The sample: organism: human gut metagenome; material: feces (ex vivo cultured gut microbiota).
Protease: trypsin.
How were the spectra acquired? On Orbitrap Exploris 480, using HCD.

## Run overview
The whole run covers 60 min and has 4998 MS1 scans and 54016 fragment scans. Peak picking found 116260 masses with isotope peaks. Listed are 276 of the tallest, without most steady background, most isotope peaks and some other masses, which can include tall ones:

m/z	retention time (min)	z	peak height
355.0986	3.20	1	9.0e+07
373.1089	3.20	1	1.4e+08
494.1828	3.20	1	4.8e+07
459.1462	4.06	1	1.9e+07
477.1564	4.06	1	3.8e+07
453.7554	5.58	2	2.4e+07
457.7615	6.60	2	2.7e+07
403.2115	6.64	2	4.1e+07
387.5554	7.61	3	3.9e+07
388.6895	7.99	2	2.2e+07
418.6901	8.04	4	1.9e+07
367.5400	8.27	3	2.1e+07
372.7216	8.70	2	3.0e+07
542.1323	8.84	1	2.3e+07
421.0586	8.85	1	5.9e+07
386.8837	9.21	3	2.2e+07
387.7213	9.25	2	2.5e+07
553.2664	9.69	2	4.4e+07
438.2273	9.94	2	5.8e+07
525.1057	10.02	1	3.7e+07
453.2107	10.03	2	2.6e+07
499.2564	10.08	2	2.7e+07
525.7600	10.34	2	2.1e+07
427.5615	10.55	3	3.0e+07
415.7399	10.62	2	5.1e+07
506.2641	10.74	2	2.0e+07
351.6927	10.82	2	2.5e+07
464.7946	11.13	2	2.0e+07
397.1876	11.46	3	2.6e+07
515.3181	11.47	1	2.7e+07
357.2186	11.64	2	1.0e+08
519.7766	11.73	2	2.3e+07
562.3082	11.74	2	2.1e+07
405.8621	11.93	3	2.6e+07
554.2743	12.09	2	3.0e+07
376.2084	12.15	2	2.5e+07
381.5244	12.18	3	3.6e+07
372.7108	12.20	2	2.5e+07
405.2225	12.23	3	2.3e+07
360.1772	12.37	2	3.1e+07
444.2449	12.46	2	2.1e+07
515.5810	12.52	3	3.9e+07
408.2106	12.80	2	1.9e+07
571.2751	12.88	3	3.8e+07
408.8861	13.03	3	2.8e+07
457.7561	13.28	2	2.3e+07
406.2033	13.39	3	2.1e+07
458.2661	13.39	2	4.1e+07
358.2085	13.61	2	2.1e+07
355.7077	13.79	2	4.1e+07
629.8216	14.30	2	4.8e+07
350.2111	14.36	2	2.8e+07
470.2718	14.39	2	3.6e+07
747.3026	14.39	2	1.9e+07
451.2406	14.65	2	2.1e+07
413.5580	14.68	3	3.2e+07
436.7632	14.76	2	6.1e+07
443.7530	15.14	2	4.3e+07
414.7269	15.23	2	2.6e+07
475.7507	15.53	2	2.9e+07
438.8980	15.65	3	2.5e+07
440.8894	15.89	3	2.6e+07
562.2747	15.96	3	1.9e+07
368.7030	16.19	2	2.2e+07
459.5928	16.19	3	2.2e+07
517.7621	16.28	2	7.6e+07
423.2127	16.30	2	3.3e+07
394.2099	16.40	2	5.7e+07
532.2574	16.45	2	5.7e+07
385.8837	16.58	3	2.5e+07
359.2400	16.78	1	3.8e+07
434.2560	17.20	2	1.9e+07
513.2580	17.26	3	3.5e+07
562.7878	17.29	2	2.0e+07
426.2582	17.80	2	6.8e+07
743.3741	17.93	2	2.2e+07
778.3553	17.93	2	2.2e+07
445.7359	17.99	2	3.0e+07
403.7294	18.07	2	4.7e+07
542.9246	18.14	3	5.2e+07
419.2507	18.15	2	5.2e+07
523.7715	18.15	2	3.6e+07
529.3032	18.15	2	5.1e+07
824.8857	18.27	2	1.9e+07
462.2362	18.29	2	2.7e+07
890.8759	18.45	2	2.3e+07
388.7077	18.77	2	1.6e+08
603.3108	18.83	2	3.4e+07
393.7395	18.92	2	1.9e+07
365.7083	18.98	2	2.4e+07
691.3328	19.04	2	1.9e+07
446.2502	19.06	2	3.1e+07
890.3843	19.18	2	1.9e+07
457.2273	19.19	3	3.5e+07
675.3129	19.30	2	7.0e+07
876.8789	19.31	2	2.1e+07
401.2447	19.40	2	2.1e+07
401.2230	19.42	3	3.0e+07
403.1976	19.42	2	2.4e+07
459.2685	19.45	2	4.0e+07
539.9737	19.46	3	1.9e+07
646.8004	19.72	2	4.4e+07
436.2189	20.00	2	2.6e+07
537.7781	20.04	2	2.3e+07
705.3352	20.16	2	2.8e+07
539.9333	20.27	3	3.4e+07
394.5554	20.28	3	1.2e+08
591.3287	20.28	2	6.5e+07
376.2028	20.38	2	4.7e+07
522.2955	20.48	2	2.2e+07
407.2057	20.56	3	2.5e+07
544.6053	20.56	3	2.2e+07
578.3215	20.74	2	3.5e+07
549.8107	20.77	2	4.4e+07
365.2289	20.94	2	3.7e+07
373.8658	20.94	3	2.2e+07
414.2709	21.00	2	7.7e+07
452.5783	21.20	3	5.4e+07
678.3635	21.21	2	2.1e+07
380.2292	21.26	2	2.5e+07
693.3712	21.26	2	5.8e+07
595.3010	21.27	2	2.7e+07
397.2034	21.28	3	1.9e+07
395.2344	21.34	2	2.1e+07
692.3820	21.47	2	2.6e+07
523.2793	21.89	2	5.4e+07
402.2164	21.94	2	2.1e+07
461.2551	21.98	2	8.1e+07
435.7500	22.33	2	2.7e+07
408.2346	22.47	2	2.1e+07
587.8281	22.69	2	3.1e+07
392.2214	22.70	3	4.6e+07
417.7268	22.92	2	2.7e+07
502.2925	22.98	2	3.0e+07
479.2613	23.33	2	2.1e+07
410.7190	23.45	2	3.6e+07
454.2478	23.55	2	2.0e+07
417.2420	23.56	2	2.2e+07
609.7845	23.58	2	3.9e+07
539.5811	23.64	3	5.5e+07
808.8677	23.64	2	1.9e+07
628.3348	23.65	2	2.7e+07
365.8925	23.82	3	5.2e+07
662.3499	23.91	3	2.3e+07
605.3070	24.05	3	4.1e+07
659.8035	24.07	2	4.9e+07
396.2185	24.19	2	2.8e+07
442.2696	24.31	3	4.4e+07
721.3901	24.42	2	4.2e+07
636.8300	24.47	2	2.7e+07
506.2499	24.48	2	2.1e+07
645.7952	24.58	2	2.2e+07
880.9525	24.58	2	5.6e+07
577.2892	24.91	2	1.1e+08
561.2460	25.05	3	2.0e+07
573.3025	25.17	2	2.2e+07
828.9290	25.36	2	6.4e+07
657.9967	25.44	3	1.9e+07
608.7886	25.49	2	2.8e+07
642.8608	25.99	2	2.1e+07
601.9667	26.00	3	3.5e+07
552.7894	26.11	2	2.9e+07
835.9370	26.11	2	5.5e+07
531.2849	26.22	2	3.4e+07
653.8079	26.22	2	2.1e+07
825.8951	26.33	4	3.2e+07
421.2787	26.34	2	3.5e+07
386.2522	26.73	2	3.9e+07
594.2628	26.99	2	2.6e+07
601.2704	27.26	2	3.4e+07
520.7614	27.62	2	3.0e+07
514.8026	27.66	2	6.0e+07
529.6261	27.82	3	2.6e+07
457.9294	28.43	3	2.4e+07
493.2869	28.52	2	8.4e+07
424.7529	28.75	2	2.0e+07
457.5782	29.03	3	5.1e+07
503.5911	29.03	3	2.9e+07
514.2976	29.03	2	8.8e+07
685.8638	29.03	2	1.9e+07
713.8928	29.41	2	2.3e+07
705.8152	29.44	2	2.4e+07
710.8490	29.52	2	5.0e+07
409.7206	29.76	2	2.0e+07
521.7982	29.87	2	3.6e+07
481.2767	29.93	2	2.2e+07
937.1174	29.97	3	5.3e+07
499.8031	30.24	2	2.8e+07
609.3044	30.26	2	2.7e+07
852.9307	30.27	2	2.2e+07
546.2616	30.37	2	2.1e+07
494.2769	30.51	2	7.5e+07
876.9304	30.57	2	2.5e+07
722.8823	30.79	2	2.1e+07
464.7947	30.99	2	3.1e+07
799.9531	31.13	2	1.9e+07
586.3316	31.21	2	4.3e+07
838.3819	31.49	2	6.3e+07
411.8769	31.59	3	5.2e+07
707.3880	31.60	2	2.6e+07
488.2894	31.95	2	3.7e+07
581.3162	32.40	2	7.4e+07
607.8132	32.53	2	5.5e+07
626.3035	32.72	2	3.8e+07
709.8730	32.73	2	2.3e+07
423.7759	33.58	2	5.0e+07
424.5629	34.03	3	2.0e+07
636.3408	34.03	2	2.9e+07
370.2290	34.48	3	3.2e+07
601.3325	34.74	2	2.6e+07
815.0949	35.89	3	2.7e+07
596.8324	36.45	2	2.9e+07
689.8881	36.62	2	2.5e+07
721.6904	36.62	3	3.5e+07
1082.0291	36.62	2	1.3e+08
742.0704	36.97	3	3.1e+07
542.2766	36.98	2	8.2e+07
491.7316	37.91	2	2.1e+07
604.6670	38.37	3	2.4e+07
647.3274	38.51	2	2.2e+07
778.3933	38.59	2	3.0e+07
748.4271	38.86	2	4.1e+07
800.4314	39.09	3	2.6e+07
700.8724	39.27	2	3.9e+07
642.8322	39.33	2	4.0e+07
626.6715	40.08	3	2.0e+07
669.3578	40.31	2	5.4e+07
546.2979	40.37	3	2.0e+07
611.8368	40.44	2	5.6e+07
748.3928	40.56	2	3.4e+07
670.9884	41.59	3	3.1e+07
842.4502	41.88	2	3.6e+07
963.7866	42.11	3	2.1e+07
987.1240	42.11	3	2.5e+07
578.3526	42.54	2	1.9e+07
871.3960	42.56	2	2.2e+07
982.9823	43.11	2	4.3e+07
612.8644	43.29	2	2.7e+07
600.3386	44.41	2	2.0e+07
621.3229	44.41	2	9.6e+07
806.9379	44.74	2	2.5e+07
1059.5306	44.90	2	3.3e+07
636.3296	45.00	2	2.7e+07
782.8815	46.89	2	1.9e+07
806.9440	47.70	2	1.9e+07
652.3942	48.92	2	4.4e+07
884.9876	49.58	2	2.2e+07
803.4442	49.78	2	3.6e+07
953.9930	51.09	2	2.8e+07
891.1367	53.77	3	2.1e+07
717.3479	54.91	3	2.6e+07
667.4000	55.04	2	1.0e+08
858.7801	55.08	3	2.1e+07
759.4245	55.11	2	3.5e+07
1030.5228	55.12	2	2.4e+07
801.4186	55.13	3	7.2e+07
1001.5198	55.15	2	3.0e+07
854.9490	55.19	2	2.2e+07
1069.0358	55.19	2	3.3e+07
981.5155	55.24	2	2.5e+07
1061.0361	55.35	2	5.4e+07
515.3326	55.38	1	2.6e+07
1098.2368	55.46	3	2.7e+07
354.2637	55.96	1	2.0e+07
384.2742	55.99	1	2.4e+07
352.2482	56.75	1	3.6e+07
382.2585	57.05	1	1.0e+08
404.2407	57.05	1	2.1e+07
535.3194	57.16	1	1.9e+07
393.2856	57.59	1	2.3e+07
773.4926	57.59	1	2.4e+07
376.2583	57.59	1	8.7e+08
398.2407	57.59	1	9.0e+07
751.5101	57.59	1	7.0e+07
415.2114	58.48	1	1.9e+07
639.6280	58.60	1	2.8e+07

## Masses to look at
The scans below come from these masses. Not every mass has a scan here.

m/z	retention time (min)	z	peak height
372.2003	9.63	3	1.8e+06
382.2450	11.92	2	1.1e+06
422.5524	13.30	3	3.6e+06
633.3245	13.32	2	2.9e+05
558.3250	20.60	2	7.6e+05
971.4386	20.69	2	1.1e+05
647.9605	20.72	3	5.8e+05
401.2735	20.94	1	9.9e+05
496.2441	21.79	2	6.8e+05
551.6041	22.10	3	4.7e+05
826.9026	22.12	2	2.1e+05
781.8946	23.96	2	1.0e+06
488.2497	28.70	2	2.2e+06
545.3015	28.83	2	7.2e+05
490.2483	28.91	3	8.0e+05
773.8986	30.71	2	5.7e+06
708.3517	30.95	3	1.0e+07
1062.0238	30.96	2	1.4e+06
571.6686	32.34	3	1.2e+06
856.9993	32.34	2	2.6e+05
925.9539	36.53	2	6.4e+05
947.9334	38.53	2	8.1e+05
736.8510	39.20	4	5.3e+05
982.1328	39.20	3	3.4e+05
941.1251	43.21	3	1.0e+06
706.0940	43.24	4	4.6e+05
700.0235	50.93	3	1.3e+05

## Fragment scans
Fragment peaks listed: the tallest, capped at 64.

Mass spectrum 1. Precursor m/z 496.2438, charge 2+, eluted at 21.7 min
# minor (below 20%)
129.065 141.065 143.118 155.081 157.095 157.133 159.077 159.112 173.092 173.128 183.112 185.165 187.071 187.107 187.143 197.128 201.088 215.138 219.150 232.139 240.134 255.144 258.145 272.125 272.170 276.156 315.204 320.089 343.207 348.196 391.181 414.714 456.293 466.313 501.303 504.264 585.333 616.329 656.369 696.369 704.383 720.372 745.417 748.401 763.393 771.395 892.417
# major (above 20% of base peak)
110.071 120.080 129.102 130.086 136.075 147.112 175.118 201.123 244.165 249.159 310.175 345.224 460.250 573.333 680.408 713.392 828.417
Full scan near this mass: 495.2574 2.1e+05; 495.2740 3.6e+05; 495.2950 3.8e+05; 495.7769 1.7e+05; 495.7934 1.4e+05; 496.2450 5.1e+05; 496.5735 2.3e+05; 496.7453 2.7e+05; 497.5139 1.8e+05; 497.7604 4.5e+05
Peak annotations: y1+ +R at 175.118; y2+ +G at 232.139; y3+ +L at 345.224; y4+ +D at 460.250; y5+ +I at 573.333; y6+ +M[+15.9949] at 720.372; y8+ +GD at 892.417; b2+ +VG at 157.095; b3+ +D at 272.125; y6-CH4SO+ at 656.369; y7-CH4SO+ at 771.395; y8-CH4SO+ at 828.417; a2+ at 129.102; internal GDM[+15.9949] at 320.089
Proposed sequence: VGDM[+15.9949]IDLGR, strong, 90%

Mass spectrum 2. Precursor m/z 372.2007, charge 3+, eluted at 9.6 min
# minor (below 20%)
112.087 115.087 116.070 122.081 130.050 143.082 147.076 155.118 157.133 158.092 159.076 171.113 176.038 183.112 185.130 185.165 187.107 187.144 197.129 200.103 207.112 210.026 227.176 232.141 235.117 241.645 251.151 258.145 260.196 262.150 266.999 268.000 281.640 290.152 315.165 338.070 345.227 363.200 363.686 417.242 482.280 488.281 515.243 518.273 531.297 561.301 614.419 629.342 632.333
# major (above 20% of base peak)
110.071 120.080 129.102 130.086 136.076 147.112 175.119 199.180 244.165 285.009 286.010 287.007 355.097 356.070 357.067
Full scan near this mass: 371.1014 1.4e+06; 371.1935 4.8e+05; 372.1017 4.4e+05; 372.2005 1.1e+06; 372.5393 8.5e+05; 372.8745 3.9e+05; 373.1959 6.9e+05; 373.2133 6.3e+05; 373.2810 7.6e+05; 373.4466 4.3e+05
Peak annotations: y1+ +K at 147.112; y2+ +P at 244.165; b3+ +KAY at 363.200; y1-H2O+ at 129.102; y1-NH3+ at 130.086; b2-NH3+ at 183.112; imm. H at 110.071; imm. Y at 136.076
Proposed sequence: KAYEELHPK, strong, 85%

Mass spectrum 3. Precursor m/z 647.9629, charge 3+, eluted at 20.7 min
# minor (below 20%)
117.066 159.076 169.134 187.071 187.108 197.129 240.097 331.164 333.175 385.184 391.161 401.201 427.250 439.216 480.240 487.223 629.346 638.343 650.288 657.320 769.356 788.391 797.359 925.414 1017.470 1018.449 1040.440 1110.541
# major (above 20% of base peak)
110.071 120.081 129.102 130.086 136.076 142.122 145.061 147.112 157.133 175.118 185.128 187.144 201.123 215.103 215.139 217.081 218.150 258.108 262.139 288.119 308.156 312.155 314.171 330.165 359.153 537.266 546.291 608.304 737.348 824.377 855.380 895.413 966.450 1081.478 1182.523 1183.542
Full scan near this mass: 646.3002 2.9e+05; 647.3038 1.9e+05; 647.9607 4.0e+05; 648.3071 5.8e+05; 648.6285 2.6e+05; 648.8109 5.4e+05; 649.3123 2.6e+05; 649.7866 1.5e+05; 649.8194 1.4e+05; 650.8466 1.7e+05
Peak annotations: y1+ +K at 147.112; y2+ +D at 262.139; y5+ +GNI at 546.291; y7+ +NQ at 788.391; b2+ +GS at 145.061; b5+ +ADR at 487.223; b6+ +Y at 650.288; b7+ +F at 797.359; b8+ +Q at 925.414; b9+ +D at 1040.440; y1-H2O+ at 129.102; y1-NH3+ at 130.086; y6-NH3+ at 657.320; y14-NH3++ at 855.380; a2+ at 117.066; a7+ at 769.356; internal FQD at 391.161; imm. F at 120.081; imm. Y at 136.076
Proposed sequence: GSADRYFQDNNQGNIDK, very strong, 99%

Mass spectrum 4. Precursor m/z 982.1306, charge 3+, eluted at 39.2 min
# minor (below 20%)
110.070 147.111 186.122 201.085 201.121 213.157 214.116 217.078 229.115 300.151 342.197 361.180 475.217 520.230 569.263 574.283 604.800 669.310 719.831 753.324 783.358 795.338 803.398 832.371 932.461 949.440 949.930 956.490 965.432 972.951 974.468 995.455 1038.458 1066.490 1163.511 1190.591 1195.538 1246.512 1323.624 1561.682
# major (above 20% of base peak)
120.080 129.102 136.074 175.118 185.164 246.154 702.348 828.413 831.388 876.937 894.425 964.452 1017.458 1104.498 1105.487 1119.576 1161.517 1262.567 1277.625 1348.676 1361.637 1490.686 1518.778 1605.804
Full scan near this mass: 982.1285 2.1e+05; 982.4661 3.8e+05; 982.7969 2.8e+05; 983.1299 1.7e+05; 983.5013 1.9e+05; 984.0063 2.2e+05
Peak annotations: y1+ +R at 175.118; y2+ +A at 246.154; y3+ +D at 361.180; y6+ +QVN at 702.348; y7+ +E at 831.388; y8+ +W at 1017.458; y9+ +S at 1104.498; y10+ +G at 1161.517; y11+ +T at 1262.567; y12+ +V at 1361.637; y13+ +E at 1490.686; b18++ at 964.452; b7-H2O+ at 795.338; b9-H2O+ at 1038.458; b9-NH3++ at 520.230; b14-H2O++ at 783.358; internal VEA at 300.151
Proposed sequence: EPVKEDDKDVVEAEVTGSWEQVNDAR, very strong, 99%

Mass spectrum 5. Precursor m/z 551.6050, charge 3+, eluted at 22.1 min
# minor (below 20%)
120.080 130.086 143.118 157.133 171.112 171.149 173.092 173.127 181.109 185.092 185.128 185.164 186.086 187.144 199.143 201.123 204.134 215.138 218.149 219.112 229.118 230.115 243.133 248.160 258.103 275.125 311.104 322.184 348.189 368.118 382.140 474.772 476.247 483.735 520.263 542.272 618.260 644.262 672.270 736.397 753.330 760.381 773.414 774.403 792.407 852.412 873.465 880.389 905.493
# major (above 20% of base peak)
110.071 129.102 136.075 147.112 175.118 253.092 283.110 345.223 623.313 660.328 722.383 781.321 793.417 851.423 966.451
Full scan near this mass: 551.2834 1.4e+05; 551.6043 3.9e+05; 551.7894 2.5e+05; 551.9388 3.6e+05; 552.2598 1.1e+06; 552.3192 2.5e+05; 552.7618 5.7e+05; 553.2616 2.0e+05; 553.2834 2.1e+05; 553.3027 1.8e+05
Peak annotations: y1+ +K at 147.112; y2+ +A at 218.149; y6+ at 660.328; y7+ +I at 773.414; b2+ +HH at 275.125; b5+ +LDD at 618.260; b6+ +Y at 781.321; b7+ +V at 880.389; y1-H2O+ at 129.102; y1-NH3+ at 130.086; y2-NH3+ at 201.123; a6+ at 753.330; imm. H at 110.071; imm. Y at 136.075
Proposed sequence: HHLDDYVIGQEQAK, very strong, 99%

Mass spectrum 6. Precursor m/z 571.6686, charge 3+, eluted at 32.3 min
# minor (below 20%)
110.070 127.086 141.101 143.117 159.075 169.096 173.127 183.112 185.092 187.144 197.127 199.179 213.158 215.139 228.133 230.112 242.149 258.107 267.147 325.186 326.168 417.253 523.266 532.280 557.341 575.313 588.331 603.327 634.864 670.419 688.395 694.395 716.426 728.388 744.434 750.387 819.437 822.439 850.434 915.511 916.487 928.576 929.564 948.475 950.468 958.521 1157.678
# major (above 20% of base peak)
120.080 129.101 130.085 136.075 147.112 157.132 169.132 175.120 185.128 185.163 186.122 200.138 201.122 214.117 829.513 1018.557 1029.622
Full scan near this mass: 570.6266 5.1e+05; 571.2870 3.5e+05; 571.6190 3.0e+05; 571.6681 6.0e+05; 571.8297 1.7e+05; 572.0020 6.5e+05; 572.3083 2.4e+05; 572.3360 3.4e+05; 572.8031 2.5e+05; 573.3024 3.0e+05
Peak annotations: y1+ +K at 147.112; y6+ at 716.426; y7+ +L at 829.513; y8+ +V at 928.576; y9+ +T at 1029.622; y10+ +Q at 1157.678; b2+ +NV at 214.117; y1-H2O+ at 129.101; y1-NH3+ at 130.085; y11-NH3++ at 634.864; a2+ at 186.122
Proposed sequence: NVLTQQTVLLQEAKK, very strong, 99%

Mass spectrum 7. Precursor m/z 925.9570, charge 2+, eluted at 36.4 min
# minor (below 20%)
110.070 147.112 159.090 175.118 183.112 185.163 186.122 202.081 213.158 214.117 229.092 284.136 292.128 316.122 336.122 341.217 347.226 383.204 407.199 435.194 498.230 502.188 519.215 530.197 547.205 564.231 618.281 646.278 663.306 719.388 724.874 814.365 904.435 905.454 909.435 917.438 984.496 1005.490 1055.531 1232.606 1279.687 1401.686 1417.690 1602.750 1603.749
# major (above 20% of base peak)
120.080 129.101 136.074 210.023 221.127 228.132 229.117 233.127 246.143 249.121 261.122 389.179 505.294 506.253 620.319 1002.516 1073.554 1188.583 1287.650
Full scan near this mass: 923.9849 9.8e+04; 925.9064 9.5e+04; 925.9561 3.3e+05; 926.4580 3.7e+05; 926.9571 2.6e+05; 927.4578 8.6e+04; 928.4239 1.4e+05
Peak annotations: y1+ +K at 147.112; y3+ +TV at 347.226; y5+ +GT at 505.294; y6+ +D at 620.319; y7+ +V at 719.388; y9+ +PW at 1002.516; y10+ +A at 1073.554; y11+ +D at 1188.583; y12+ +V at 1287.650; y13+ +N at 1401.686; y15+ +SN at 1602.750; b2+ +TF at 249.121; b5+ +SNN at 564.231; b6+ +V at 663.306; y1-H2O+ at 129.101; b5-NH3+ at 547.205; b6-NH3+ at 646.278; a2+ at 221.127; internal NV-CO at 186.122; internal SN at 202.081; internal NV at 214.117; internal NN at 229.092; internal PW at 284.136; internal SNN at 316.122; internal PWV at 383.204; internal PWVD at 498.230; imm. F at 120.080; imm. W at 159.090; y15+ isotope at 1603.749
Proposed sequence: TFSNNVDAPWVDGTTVK, strong, 90%

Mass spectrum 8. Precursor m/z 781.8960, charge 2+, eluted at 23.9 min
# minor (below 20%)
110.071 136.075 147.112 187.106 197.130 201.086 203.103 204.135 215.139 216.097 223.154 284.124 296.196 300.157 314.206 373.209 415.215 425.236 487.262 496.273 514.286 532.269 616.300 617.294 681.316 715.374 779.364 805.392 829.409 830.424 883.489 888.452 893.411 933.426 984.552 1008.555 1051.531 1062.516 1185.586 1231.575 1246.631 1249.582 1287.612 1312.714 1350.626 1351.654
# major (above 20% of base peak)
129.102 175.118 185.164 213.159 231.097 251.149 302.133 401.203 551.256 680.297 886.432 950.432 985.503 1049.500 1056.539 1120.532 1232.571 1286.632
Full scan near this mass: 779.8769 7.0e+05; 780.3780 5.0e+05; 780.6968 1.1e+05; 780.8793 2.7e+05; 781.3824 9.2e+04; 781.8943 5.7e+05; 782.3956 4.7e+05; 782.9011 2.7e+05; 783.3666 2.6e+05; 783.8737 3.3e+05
Peak annotations: y1+ +R at 175.118; y5+ at 551.256; y6+ +E at 680.297; y7+ +V at 779.364; y8+ +N at 893.411; y9+ +G at 950.432; y10+ +V at 1049.500; y11+ +A at 1120.532; y12+ +E at 1249.582; y13+ +T at 1350.626; b2+ +VL at 213.159; b3+ +T at 314.206; b5+ +EA at 514.286; b9+ at 883.489; y5-CH4SO+ at 487.262; y6-CH4SO+ at 616.300; y7-CH4SO+ at 715.374; y8-CH4SO+ at 829.409; y9-CH4SO+ at 886.432; y10-CH4SO+ at 985.503; y11-CH4SO+ at 1056.539; y12-CH4SO+ at 1185.586; y12-H2O+ at 1231.575; y13-CH4SO+ at 1286.632; b3-H2O+ at 296.196; b4-H2O+ at 425.236; b5-H2O+ at 496.273; b11-H2O+ at 1051.531; a2+ at 185.164; internal LT-H2O at 197.130; internal EA at 201.086; internal TE-CO at 203.103; internal LT at 215.139; internal TE at 231.097; internal TEA-H2O at 284.124; internal EAV at 300.157; internal TEA at 302.133; internal TEAV at 401.203; internal LTEA at 415.215
Proposed sequence: VLTEAVGNVEGM[+15.9949]TAR, very strong, 99%

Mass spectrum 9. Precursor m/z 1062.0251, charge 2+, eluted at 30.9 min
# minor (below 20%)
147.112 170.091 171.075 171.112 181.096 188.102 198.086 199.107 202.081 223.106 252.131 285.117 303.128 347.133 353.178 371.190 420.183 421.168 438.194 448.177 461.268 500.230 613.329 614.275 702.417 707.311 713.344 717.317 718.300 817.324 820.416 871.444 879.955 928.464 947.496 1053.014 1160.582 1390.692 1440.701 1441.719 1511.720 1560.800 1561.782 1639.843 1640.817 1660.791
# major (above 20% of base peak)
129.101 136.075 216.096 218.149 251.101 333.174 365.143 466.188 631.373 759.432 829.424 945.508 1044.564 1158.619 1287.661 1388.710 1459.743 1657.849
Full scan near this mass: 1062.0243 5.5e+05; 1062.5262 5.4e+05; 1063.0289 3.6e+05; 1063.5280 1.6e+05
Peak annotations: y1+ +K at 147.112; y2+ +A at 218.149; y3+ +D at 333.174; y4+ +K at 461.268; y6+ +GL at 631.373; y8+ +GA at 759.432; y9+ +W at 945.508; y11+ +NV at 1158.619; y12+ +E at 1287.661; y13+ +T at 1388.710; y14+ +A at 1459.743; y15+ +T at 1560.800; y16+ +P at 1657.849; y16++ at 829.424; y17++ +T at 879.955; b2+ +YS at 251.101; b3+ +N at 365.143; b4+ +T at 466.188; y1-H2O+ at 129.101; y16-H2O+ at 1639.843; y16-NH3+ at 1640.817; y16-H2O++ at 820.416; y18-NH3++ at 928.464; b3-H2O+ at 347.133; b4-H2O+ at 448.177; b7-H2O+ at 717.317; b7-NH3+ at 718.300; a2+ at 223.106; a4+ at 438.194; prec-H2O++ at 1053.014; internal GL at 171.112; internal TP-H2O at 181.096; internal NT-CO at 188.102; internal NT-H2O at 198.086; internal TP at 199.107; internal SN at 202.081; internal NT at 216.096; internal SNT-H2O at 285.117; internal SNT at 303.128; internal TPTA at 371.190; internal PTATE at 500.230; internal PTATEN at 614.275; imm. Y at 136.075
Proposed sequence: YSNTPTATENVWGAGLKDAK, very strong, 99%

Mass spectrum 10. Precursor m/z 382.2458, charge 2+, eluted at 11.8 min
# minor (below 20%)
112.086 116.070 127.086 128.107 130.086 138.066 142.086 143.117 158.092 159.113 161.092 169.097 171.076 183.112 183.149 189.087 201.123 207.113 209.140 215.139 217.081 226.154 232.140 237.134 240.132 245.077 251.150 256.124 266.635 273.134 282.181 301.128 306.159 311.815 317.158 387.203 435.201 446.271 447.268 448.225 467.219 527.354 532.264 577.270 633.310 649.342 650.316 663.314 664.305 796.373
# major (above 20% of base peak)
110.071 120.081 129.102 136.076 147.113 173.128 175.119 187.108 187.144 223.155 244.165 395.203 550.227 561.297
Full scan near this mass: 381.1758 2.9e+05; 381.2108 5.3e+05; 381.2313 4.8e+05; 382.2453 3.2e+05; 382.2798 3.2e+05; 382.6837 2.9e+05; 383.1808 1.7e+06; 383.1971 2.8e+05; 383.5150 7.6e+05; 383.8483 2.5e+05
Peak annotations: y1+ +K at 147.113; y5+ at 527.354; b2+ +HV at 237.134; b4+ +PI at 447.268; y1-H2O+ at 129.102; y1-NH3+ at 130.086; a2+ at 209.140; imm. H at 110.071
Proposed sequence: HVPIAVK, very weak, 25%
Further peaks fit a co-eluting peptide: DVHYTHYGR/3 at m/z 383.18, with y1+ at 175.119; y2+ at 232.140; y3+ at 395.203; y4+ at 532.264; y5+ at 633.310; y6+ at 796.373

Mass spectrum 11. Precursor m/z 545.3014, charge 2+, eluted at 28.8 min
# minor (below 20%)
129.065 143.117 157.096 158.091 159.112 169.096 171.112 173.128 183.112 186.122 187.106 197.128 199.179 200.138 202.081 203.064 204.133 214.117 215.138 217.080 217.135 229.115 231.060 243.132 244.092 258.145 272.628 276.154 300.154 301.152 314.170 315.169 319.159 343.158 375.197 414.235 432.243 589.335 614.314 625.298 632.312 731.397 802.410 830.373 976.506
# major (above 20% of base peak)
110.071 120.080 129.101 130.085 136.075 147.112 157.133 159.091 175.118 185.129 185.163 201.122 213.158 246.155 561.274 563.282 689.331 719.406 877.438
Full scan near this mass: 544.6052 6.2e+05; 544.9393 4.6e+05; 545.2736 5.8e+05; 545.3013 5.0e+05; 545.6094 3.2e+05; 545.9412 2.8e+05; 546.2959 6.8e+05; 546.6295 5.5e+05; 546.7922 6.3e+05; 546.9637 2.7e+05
Peak annotations: y1+ +K at 147.112; y2+ +G at 204.133; y3+ +D at 319.159; y4+ +L at 432.243; y5+ +M at 563.282; y8+ +NSI at 877.438; y9+ +V at 976.506; b2+ +LV at 213.158; b4+ +NS at 414.235; y1-H2O+ at 129.101; y1-NH3+ at 130.085; y2-H2O+ at 186.122; y2-NH3+ at 187.106; y3-H2O+ at 301.152; a2+ at 185.163
Proposed sequence: LVNSIMLDGK, very strong, 99%

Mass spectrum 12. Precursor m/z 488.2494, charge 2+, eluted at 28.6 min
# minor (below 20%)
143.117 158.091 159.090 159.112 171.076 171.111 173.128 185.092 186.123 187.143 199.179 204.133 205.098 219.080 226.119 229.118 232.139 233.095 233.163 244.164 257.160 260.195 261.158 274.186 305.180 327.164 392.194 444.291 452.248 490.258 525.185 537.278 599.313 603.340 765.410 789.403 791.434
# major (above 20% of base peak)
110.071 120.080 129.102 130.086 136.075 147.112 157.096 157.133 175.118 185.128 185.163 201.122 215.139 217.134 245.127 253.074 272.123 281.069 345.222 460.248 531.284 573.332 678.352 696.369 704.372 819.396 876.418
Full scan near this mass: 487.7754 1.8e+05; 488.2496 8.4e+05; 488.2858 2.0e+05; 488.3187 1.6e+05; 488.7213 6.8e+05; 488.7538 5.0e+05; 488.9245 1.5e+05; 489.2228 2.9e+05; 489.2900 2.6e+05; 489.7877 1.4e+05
Relative to scan 1, the neutral mass is about 15.99 Da lighter. Recurring here: scan 1's b2+, b3+, y1+, y2+, y3+, y4+ and y5+. Moved by the same mass: that scan's y6+ to 704.372, y8+ to 876.418.
Peak annotations: y1+ +R at 175.118; y2+ +G at 232.139; y3+ +L at 345.222; y4+ +D at 460.248; y5+ +I at 573.332; y6+ +M at 704.372; y7+ +D at 819.396; y8+ +G at 876.418; b2+ +VG at 157.096; b3+ +D at 272.123; y1-NH3+ at 158.091; a2+ at 129.102
Proposed sequence: VGDMIDLGR, very strong, 99%

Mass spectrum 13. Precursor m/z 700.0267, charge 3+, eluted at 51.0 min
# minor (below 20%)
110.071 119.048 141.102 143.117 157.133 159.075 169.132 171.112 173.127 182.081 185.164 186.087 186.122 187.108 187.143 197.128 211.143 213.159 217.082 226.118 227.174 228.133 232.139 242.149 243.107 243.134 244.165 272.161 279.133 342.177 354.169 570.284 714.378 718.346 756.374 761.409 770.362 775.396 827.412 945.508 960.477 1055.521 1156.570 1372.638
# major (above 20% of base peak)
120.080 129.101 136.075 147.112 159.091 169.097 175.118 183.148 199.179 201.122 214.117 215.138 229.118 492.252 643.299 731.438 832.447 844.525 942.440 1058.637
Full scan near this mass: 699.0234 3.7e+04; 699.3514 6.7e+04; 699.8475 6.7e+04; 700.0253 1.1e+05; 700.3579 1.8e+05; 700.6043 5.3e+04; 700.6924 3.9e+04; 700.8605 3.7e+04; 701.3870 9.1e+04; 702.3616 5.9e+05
Peak annotations: y1+ +R at 175.118; y5+ at 643.299; y6+ +I at 756.374; y7+ +A at 827.412; y8+ +D at 942.440; y9+ +L at 1055.521; y10+ +T at 1156.570; y12+ +SE at 1372.638; b2+ +VN at 214.117; b3+ +Q at 342.177; a2+ at 186.122; imm. H at 110.071
Proposed sequence: VNQIGTLSETLDAIEMAHR, weak, 50%; else VNQIGSLTETLDAIEMAHR, very weak, 35%

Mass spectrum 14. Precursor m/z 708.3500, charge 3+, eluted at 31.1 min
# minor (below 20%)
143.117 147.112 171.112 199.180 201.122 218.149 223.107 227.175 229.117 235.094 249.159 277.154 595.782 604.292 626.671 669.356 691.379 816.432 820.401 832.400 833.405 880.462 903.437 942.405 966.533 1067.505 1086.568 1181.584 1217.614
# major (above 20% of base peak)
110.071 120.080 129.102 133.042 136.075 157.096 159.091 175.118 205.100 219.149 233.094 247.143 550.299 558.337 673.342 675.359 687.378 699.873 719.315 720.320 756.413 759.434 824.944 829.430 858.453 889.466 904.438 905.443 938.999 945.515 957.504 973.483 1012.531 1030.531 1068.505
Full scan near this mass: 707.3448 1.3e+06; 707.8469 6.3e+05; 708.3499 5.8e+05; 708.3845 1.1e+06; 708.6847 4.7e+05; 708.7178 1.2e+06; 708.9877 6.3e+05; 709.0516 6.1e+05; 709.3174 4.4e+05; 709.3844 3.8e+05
Same neutral mass as scan 9, at another charge and at about the same time. Shared peaks include that scan's y1+, y2+, y8+, y9+ and y16++.
Peak annotations: y1+ +K at 147.112; y2+ +A at 218.149; y8+ at 759.434; y9+ +W at 945.515; y16++ at 829.430; y1-H2O+ at 129.102; y2-NH3+ at 201.122; b2-H2O+ at 233.094; a2+ at 223.107; imm. Y at 136.075; imm. W at 159.091
Proposed sequence: YSNTPTATENVWGAGLKDAK, strong, 90%

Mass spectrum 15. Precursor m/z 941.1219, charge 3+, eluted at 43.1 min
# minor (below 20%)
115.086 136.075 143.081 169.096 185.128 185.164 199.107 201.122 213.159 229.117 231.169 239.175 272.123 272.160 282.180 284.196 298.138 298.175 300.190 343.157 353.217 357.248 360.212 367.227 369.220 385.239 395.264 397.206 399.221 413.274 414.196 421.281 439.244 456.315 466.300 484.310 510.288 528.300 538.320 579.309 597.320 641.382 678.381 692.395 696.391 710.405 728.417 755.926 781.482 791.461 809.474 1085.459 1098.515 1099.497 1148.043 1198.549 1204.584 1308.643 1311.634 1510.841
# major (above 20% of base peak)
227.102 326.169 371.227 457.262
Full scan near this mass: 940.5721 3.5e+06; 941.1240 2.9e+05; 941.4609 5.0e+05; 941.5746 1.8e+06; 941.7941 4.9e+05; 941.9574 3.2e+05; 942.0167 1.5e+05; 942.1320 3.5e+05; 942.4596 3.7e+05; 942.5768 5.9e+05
Peak annotations: y12+ at 1308.643; y19++ at 1098.515; y20++ +V at 1148.043; y21++ +I at 1204.584; b2+ +AA at 143.081; b3+ +E at 272.123; b4+ +A at 343.157; b5+ +A at 414.196; a2+ at 115.086; imm. Y at 136.075
Proposed sequence: AAEAAIVDC[+57.0215]LQHAYPDHAILTEEAGR, strong, 90%

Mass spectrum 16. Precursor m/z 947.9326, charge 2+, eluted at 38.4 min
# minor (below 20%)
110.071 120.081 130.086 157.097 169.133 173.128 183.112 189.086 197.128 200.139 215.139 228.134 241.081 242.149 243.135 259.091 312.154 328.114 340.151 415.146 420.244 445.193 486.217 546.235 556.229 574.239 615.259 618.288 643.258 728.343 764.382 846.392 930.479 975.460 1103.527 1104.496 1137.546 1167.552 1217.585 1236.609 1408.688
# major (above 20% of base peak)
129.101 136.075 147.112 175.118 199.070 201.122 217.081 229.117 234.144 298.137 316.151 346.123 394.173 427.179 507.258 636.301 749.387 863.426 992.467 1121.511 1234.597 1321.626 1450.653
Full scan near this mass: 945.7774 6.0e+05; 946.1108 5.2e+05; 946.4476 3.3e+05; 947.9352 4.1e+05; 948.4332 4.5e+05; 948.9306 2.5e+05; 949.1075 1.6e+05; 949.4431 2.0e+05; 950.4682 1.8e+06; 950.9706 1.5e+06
Peak annotations: y1+ +K at 147.112; y2+ +S at 234.144; y3+ +C[+57.0215] at 394.173; y4+ +I at 507.258; y5+ +E at 636.301; y6+ +I at 749.387; y7+ +N at 863.426; y8+ +E at 992.467; y9+ +E at 1121.511; y10+ +L at 1234.597; y11+ +S at 1321.626; y12+ +E at 1450.653; b2+ +DL at 229.117; b3+ +S at 316.151; b4+ +E at 445.193; b5+ +E at 574.239; y1-H2O+ at 129.101; y1-NH3+ at 130.086; y5-H2O+ at 618.288; y7-NH3+ at 846.392; y9-NH3+ at 1104.496; b3-H2O+ at 298.137; b4-H2O+ at 427.179; b5-H2O+ at 556.229; b6-H2O+ at 643.258; a2+ at 201.122; internal SE-CO at 189.086; internal SE-H2O at 199.070; internal NI-CO at 200.139; internal LE-CO at 215.139; internal SE at 217.081; internal NI at 228.134; internal EE-H2O at 241.081; internal LE at 243.135; internal EE at 259.091; internal SEE-H2O at 328.114; internal SEE at 346.123; internal LEEN at 486.217
Proposed sequence: DLSEESLEENIEIC[+57.0215]SK, very strong, 99%

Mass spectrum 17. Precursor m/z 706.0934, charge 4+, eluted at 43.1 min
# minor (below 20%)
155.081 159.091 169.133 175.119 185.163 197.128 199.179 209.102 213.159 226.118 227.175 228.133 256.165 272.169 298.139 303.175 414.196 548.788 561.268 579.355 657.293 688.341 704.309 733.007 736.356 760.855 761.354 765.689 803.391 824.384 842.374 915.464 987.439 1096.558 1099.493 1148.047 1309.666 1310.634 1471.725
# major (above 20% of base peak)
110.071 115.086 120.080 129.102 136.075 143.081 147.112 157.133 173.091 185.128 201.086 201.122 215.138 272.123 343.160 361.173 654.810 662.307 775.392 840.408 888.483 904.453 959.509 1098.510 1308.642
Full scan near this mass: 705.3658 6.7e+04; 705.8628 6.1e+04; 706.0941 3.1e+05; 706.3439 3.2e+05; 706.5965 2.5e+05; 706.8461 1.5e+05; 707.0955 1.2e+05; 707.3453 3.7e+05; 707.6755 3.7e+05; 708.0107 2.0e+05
The same neutral mass as scan 15, in a different charge state and at about the same time. The peaks in common include scan 15's b2+, b3+, b4+, b5+, y12+, y19++ and y20++.
Peak annotations: y1+ +R at 175.119; y3+ +AG at 303.175; y5+ +EE at 561.268; y6+ +T at 662.307; y7+ +L at 775.392; y8+ +I at 888.483; y9+ +A at 959.509; y10+ +H at 1096.558; y10++ at 548.788; y12+ +PD at 1308.642; y13+ +Y at 1471.725; y13++ at 736.356; y15++ +HA at 840.408; y16++ +Q at 904.453; y19++ +DC[+57.0215]L at 1098.510; y20++ +V at 1148.047; y20+++ at 765.689; y21+++ +I at 803.391; b2+ +AA at 143.081; b3+ +E at 272.123; b4+ +A at 343.160; b5+ +A at 414.196; a2+ at 115.086; internal AI-CO at 157.133; internal AE-CO at 173.091; internal AI at 185.128; internal IV-CO at 185.163; internal LT-H2O at 197.128; internal IL-CO at 199.179; internal AE at 201.086; internal HA at 209.102; internal IV at 213.159; internal LT at 215.138; internal IL at 227.175; internal AAI at 256.165; imm. H at 110.071; imm. Y at 136.075
Proposed sequence: AAEAAIVDC[+57.0215]LQHAYPDHAILTEEAGR, very strong, 99%

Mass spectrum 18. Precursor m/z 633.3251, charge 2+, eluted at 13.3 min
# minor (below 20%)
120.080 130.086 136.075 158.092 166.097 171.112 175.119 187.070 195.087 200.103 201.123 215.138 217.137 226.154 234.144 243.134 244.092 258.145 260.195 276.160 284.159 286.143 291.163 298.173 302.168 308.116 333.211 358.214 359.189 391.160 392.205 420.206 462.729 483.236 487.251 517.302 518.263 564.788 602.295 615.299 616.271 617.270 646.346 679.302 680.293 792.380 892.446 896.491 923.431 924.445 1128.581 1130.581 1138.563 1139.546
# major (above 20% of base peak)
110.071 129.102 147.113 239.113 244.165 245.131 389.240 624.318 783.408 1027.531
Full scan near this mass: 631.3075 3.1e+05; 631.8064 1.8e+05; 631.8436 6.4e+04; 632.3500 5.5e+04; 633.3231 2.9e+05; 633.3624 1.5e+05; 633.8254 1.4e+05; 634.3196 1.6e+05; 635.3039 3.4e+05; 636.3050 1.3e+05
Peak annotations: y1+ +R at 175.119; y4+ +QIT at 517.302; y5+ +E at 646.346; y6+ +H at 783.408; y6++ at 392.205; y7+ +I at 896.491; y8+ +M at 1027.531; y9+ +T at 1128.581; y9++ at 564.788; b2+ +HT at 239.113; b4+ +MI at 483.236; y1-NH3+ at 158.092; b5-H2O+ at 602.295; prec-H2O++ at 624.318; imm. H at 110.071
Proposed sequence: HTMIHEQITR, very strong, 99%

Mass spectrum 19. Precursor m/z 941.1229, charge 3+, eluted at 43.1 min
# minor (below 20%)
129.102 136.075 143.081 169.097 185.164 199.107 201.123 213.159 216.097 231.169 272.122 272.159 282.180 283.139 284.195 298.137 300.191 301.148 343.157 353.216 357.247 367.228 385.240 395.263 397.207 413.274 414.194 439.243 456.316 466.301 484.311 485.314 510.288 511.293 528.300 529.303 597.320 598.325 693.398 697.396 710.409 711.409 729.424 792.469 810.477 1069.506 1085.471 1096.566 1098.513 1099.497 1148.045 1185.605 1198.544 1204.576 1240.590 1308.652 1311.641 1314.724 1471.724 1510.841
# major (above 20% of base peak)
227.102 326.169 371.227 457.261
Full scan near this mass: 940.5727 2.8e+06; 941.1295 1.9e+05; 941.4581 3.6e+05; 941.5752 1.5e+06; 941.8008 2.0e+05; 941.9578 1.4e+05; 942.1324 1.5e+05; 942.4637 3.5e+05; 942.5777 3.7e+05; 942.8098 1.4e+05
Same neutral mass as scan 17, at another charge and at about the same time. Recurring here: that scan's b3+, b4+, b5+, y10+, y12+, y13+, y19++ and y20++.
Peak annotations: y10+ at 1096.566; y12+ +PD at 1308.652; y13+ +Y at 1471.724; y19++ at 1098.513; y20++ +V at 1148.045; y21++ +I at 1204.576; b2+ +AA at 143.081; b3+ +E at 272.122; b4+ +A at 343.157; b5+ +A at 414.194; imm. Y at 136.075
Proposed sequence: AAEAAIVDC[+57.0215]LQHAYPDHAILTEEAGR, strong, 90%

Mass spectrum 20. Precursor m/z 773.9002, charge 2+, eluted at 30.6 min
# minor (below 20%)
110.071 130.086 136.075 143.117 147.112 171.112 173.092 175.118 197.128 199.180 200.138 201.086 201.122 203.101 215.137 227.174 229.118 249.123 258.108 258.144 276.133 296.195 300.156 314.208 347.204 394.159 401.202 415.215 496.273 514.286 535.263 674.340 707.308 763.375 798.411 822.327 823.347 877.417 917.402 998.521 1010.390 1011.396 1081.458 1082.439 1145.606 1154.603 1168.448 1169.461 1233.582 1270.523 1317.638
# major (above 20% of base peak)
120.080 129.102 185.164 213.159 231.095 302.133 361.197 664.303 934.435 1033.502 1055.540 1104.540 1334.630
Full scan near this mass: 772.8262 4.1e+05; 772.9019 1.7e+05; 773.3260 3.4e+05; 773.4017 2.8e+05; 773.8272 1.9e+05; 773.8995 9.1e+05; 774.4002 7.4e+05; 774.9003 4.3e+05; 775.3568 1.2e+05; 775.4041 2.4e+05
Relative to scan 8, the neutral mass is about 15.99 Da lighter. The peaks in common include that scan's b2+, b3+, b5+ and y1+. Moved by the same mass: scan 8's y5+ to 535.263, y6+ to 664.303, y7+ to 763.375, y8+ to 877.417, y9+ to 934.435.
Peak annotations: y1+ +R at 175.118; y3+ +TA at 347.204; y5+ +GM at 535.263; y6+ +E at 664.303; y7+ +V at 763.375; y8+ +N at 877.417; y9+ +G at 934.435; y10+ +V at 1033.502; y11+ +A at 1104.540; y12+ +E at 1233.582; y13+ +T at 1334.630; b2+ +VL at 213.159; b3+ +T at 314.208; b5+ +EA at 514.286; y9-NH3+ at 917.402; b3-H2O+ at 296.195; b5-H2O+ at 496.273; a2+ at 185.164; internal AV-CO at 143.117; internal AV at 171.112; internal TA at 173.092; internal LT-H2O at 197.128; internal EA at 201.086; internal VE-CO at 201.122; internal TE-CO at 203.101; internal LT at 215.137; internal VE at 229.118; internal TE at 231.095; internal EAV at 300.156; internal TEA at 302.133; internal TEAV at 401.202; internal LTEA at 415.215
Proposed sequence: VLTEAVGNVEGMTAR, very strong, 99%

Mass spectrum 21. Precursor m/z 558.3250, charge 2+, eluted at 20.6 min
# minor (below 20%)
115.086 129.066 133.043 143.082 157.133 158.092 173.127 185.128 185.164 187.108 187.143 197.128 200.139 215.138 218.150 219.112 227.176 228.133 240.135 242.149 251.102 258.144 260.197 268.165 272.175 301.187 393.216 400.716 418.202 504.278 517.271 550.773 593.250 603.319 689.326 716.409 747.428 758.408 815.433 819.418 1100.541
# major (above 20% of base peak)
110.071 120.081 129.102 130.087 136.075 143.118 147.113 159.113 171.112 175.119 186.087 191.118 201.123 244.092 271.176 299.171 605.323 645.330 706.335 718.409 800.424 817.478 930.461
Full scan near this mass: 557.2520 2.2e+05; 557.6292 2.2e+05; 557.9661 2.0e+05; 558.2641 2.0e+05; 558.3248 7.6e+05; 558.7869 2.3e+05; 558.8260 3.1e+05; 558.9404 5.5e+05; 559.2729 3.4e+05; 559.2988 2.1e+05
Peak annotations: y1+ +K at 147.113; y2+ +A at 218.150; y6+ at 504.278; y7+ +T at 605.323; y8+ +L at 718.409; y9+ +V at 817.478; b2+ +AG at 129.066; b3+ +G at 186.087; b4+ +I at 299.171; y1-H2O+ at 129.102; y1-NH3+ at 130.087; y2-H2O+ at 200.139; y2-NH3+ at 201.123; y3-H2O+ at 271.176; a3+ at 158.092; internal GGI at 228.133
Proposed sequence: AGGIVLTGSAAAK, very strong, 99%

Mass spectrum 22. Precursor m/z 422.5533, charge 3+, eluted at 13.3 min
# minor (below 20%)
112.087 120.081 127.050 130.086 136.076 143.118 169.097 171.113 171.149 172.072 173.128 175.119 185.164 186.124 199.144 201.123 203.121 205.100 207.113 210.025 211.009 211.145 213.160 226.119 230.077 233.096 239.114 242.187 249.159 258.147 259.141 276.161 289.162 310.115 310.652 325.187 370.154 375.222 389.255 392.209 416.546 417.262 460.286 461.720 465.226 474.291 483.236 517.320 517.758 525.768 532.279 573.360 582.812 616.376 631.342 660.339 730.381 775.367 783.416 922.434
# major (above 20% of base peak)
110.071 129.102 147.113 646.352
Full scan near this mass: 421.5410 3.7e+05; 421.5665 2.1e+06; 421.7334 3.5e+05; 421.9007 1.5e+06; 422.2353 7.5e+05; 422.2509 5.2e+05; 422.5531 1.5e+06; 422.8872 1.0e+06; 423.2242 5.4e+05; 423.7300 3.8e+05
The same neutral mass as scan 18, at another charge and at about the same time. The peaks in common include scan 18's b2+, b4+, y1+, y5+, y6+ and y6++.
Peak annotations: y1+ +R at 175.119; y3+ +IT at 389.255; y5+ +EQ at 646.352; y6+ +H at 783.416; y6++ at 392.209; b2+ +HT at 239.114; b3+ +M at 370.154; b4+ +I at 483.236; b5++ +H at 310.652; y2-NH3+ at 259.141; y3-H2O++ at 186.124; b4-H2O+ at 465.226; prec-H2O+++ at 416.546; imm. H at 110.071; imm. R-NH3 at 112.087
Proposed sequence: HTMIHEQITR, very strong, 99%

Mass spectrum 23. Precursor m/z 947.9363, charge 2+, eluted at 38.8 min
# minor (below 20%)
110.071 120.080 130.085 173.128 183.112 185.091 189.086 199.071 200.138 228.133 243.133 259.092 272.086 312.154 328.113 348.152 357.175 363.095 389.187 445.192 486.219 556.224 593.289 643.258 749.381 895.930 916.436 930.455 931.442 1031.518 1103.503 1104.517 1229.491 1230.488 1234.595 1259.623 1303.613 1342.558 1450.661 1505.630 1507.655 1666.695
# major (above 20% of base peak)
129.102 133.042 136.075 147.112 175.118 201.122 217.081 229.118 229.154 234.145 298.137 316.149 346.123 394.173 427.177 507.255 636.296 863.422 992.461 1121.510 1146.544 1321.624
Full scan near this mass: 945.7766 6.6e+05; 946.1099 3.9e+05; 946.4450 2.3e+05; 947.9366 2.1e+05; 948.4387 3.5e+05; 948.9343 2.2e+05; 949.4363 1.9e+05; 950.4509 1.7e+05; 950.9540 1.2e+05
The same precursor as scan 16 and at about the same time. Recurring here: scan 16's y5+, y6+, y7+, y8+, y9+, y10+, y11+ and y12+.
Peak annotations: y1+ +K at 147.112; y2+ +S at 234.145; y3+ +C[+57.0215] at 394.173; y4+ +I at 507.255; y5+ +E at 636.296; y6+ +I at 749.381; y7+ +N at 863.422; y8+ +E at 992.461; y9+ +E at 1121.510; y10+ +L at 1234.595; y11+ +S at 1321.624; y12+ +E at 1450.661; b2+ +DL at 229.118; b3+ +S at 316.149; b4+ +E at 445.192; y1-H2O+ at 129.102; y1-NH3+ at 130.085; y9-H2O+ at 1103.503; y11-H2O+ at 1303.613; b3-H2O+ at 298.137; b4-H2O+ at 427.177; b5-H2O+ at 556.224; b6-H2O+ at 643.258; a2+ at 201.122; internal SE-CO at 189.086; internal SE-H2O at 199.071; internal NI-CO at 200.138; internal SE at 217.081; internal NI at 228.133; internal LE at 243.133; internal EE at 259.092; internal SEE-H2O at 328.113; internal SEE at 346.123; internal ENI at 357.175; internal LEEN at 486.219; imm. C(cam) at 133.042
Proposed sequence: DLSEESLEENIEIC[+57.0215]SK, very strong, 99%

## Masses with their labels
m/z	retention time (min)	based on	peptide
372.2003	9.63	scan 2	KAYEELHPK
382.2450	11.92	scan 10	HVPIAVK (only a guess)
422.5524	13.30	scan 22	HTMIHEQITR
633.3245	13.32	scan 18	HTMIHEQITR
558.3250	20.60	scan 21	AGGIVLTGSAAAK
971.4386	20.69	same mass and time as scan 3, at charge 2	GSADRYFQDNNQGNIDK
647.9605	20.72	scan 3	GSADRYFQDNNQGNIDK
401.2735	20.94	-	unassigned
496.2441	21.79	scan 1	VGDM[+15.9949]IDLGR
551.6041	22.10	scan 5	HHLDDYVIGQEQAK
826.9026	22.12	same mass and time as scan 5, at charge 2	HHLDDYVIGQEQAK
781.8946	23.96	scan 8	VLTEAVGNVEGM[+15.9949]TAR
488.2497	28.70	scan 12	VGDMIDLGR
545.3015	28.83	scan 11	LVNSIMLDGK
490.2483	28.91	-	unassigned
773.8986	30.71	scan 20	VLTEAVGNVEGMTAR
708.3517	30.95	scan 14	YSNTPTATENVWGAGLKDAK
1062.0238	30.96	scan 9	YSNTPTATENVWGAGLKDAK
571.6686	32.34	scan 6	NVLTQQTVLLQEAKK
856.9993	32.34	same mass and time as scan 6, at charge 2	NVLTQQTVLLQEAKK
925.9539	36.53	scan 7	TFSNNVDAPWVDGTTVK
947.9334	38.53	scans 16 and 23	DLSEESLEENIEIC[+57.0215]SK
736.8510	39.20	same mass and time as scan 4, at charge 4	EPVKEDDKDVVEAEVTGSWEQVNDAR
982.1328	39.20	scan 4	EPVKEDDKDVVEAEVTGSWEQVNDAR
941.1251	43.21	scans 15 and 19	AAEAAIVDC[+57.0215]LQHAYPDHAILTEEAGR
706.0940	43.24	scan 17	AAEAAIVDC[+57.0215]LQHAYPDHAILTEEAGR
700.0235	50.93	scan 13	VNQIGTLSETLDAIEMAHR (uncertain)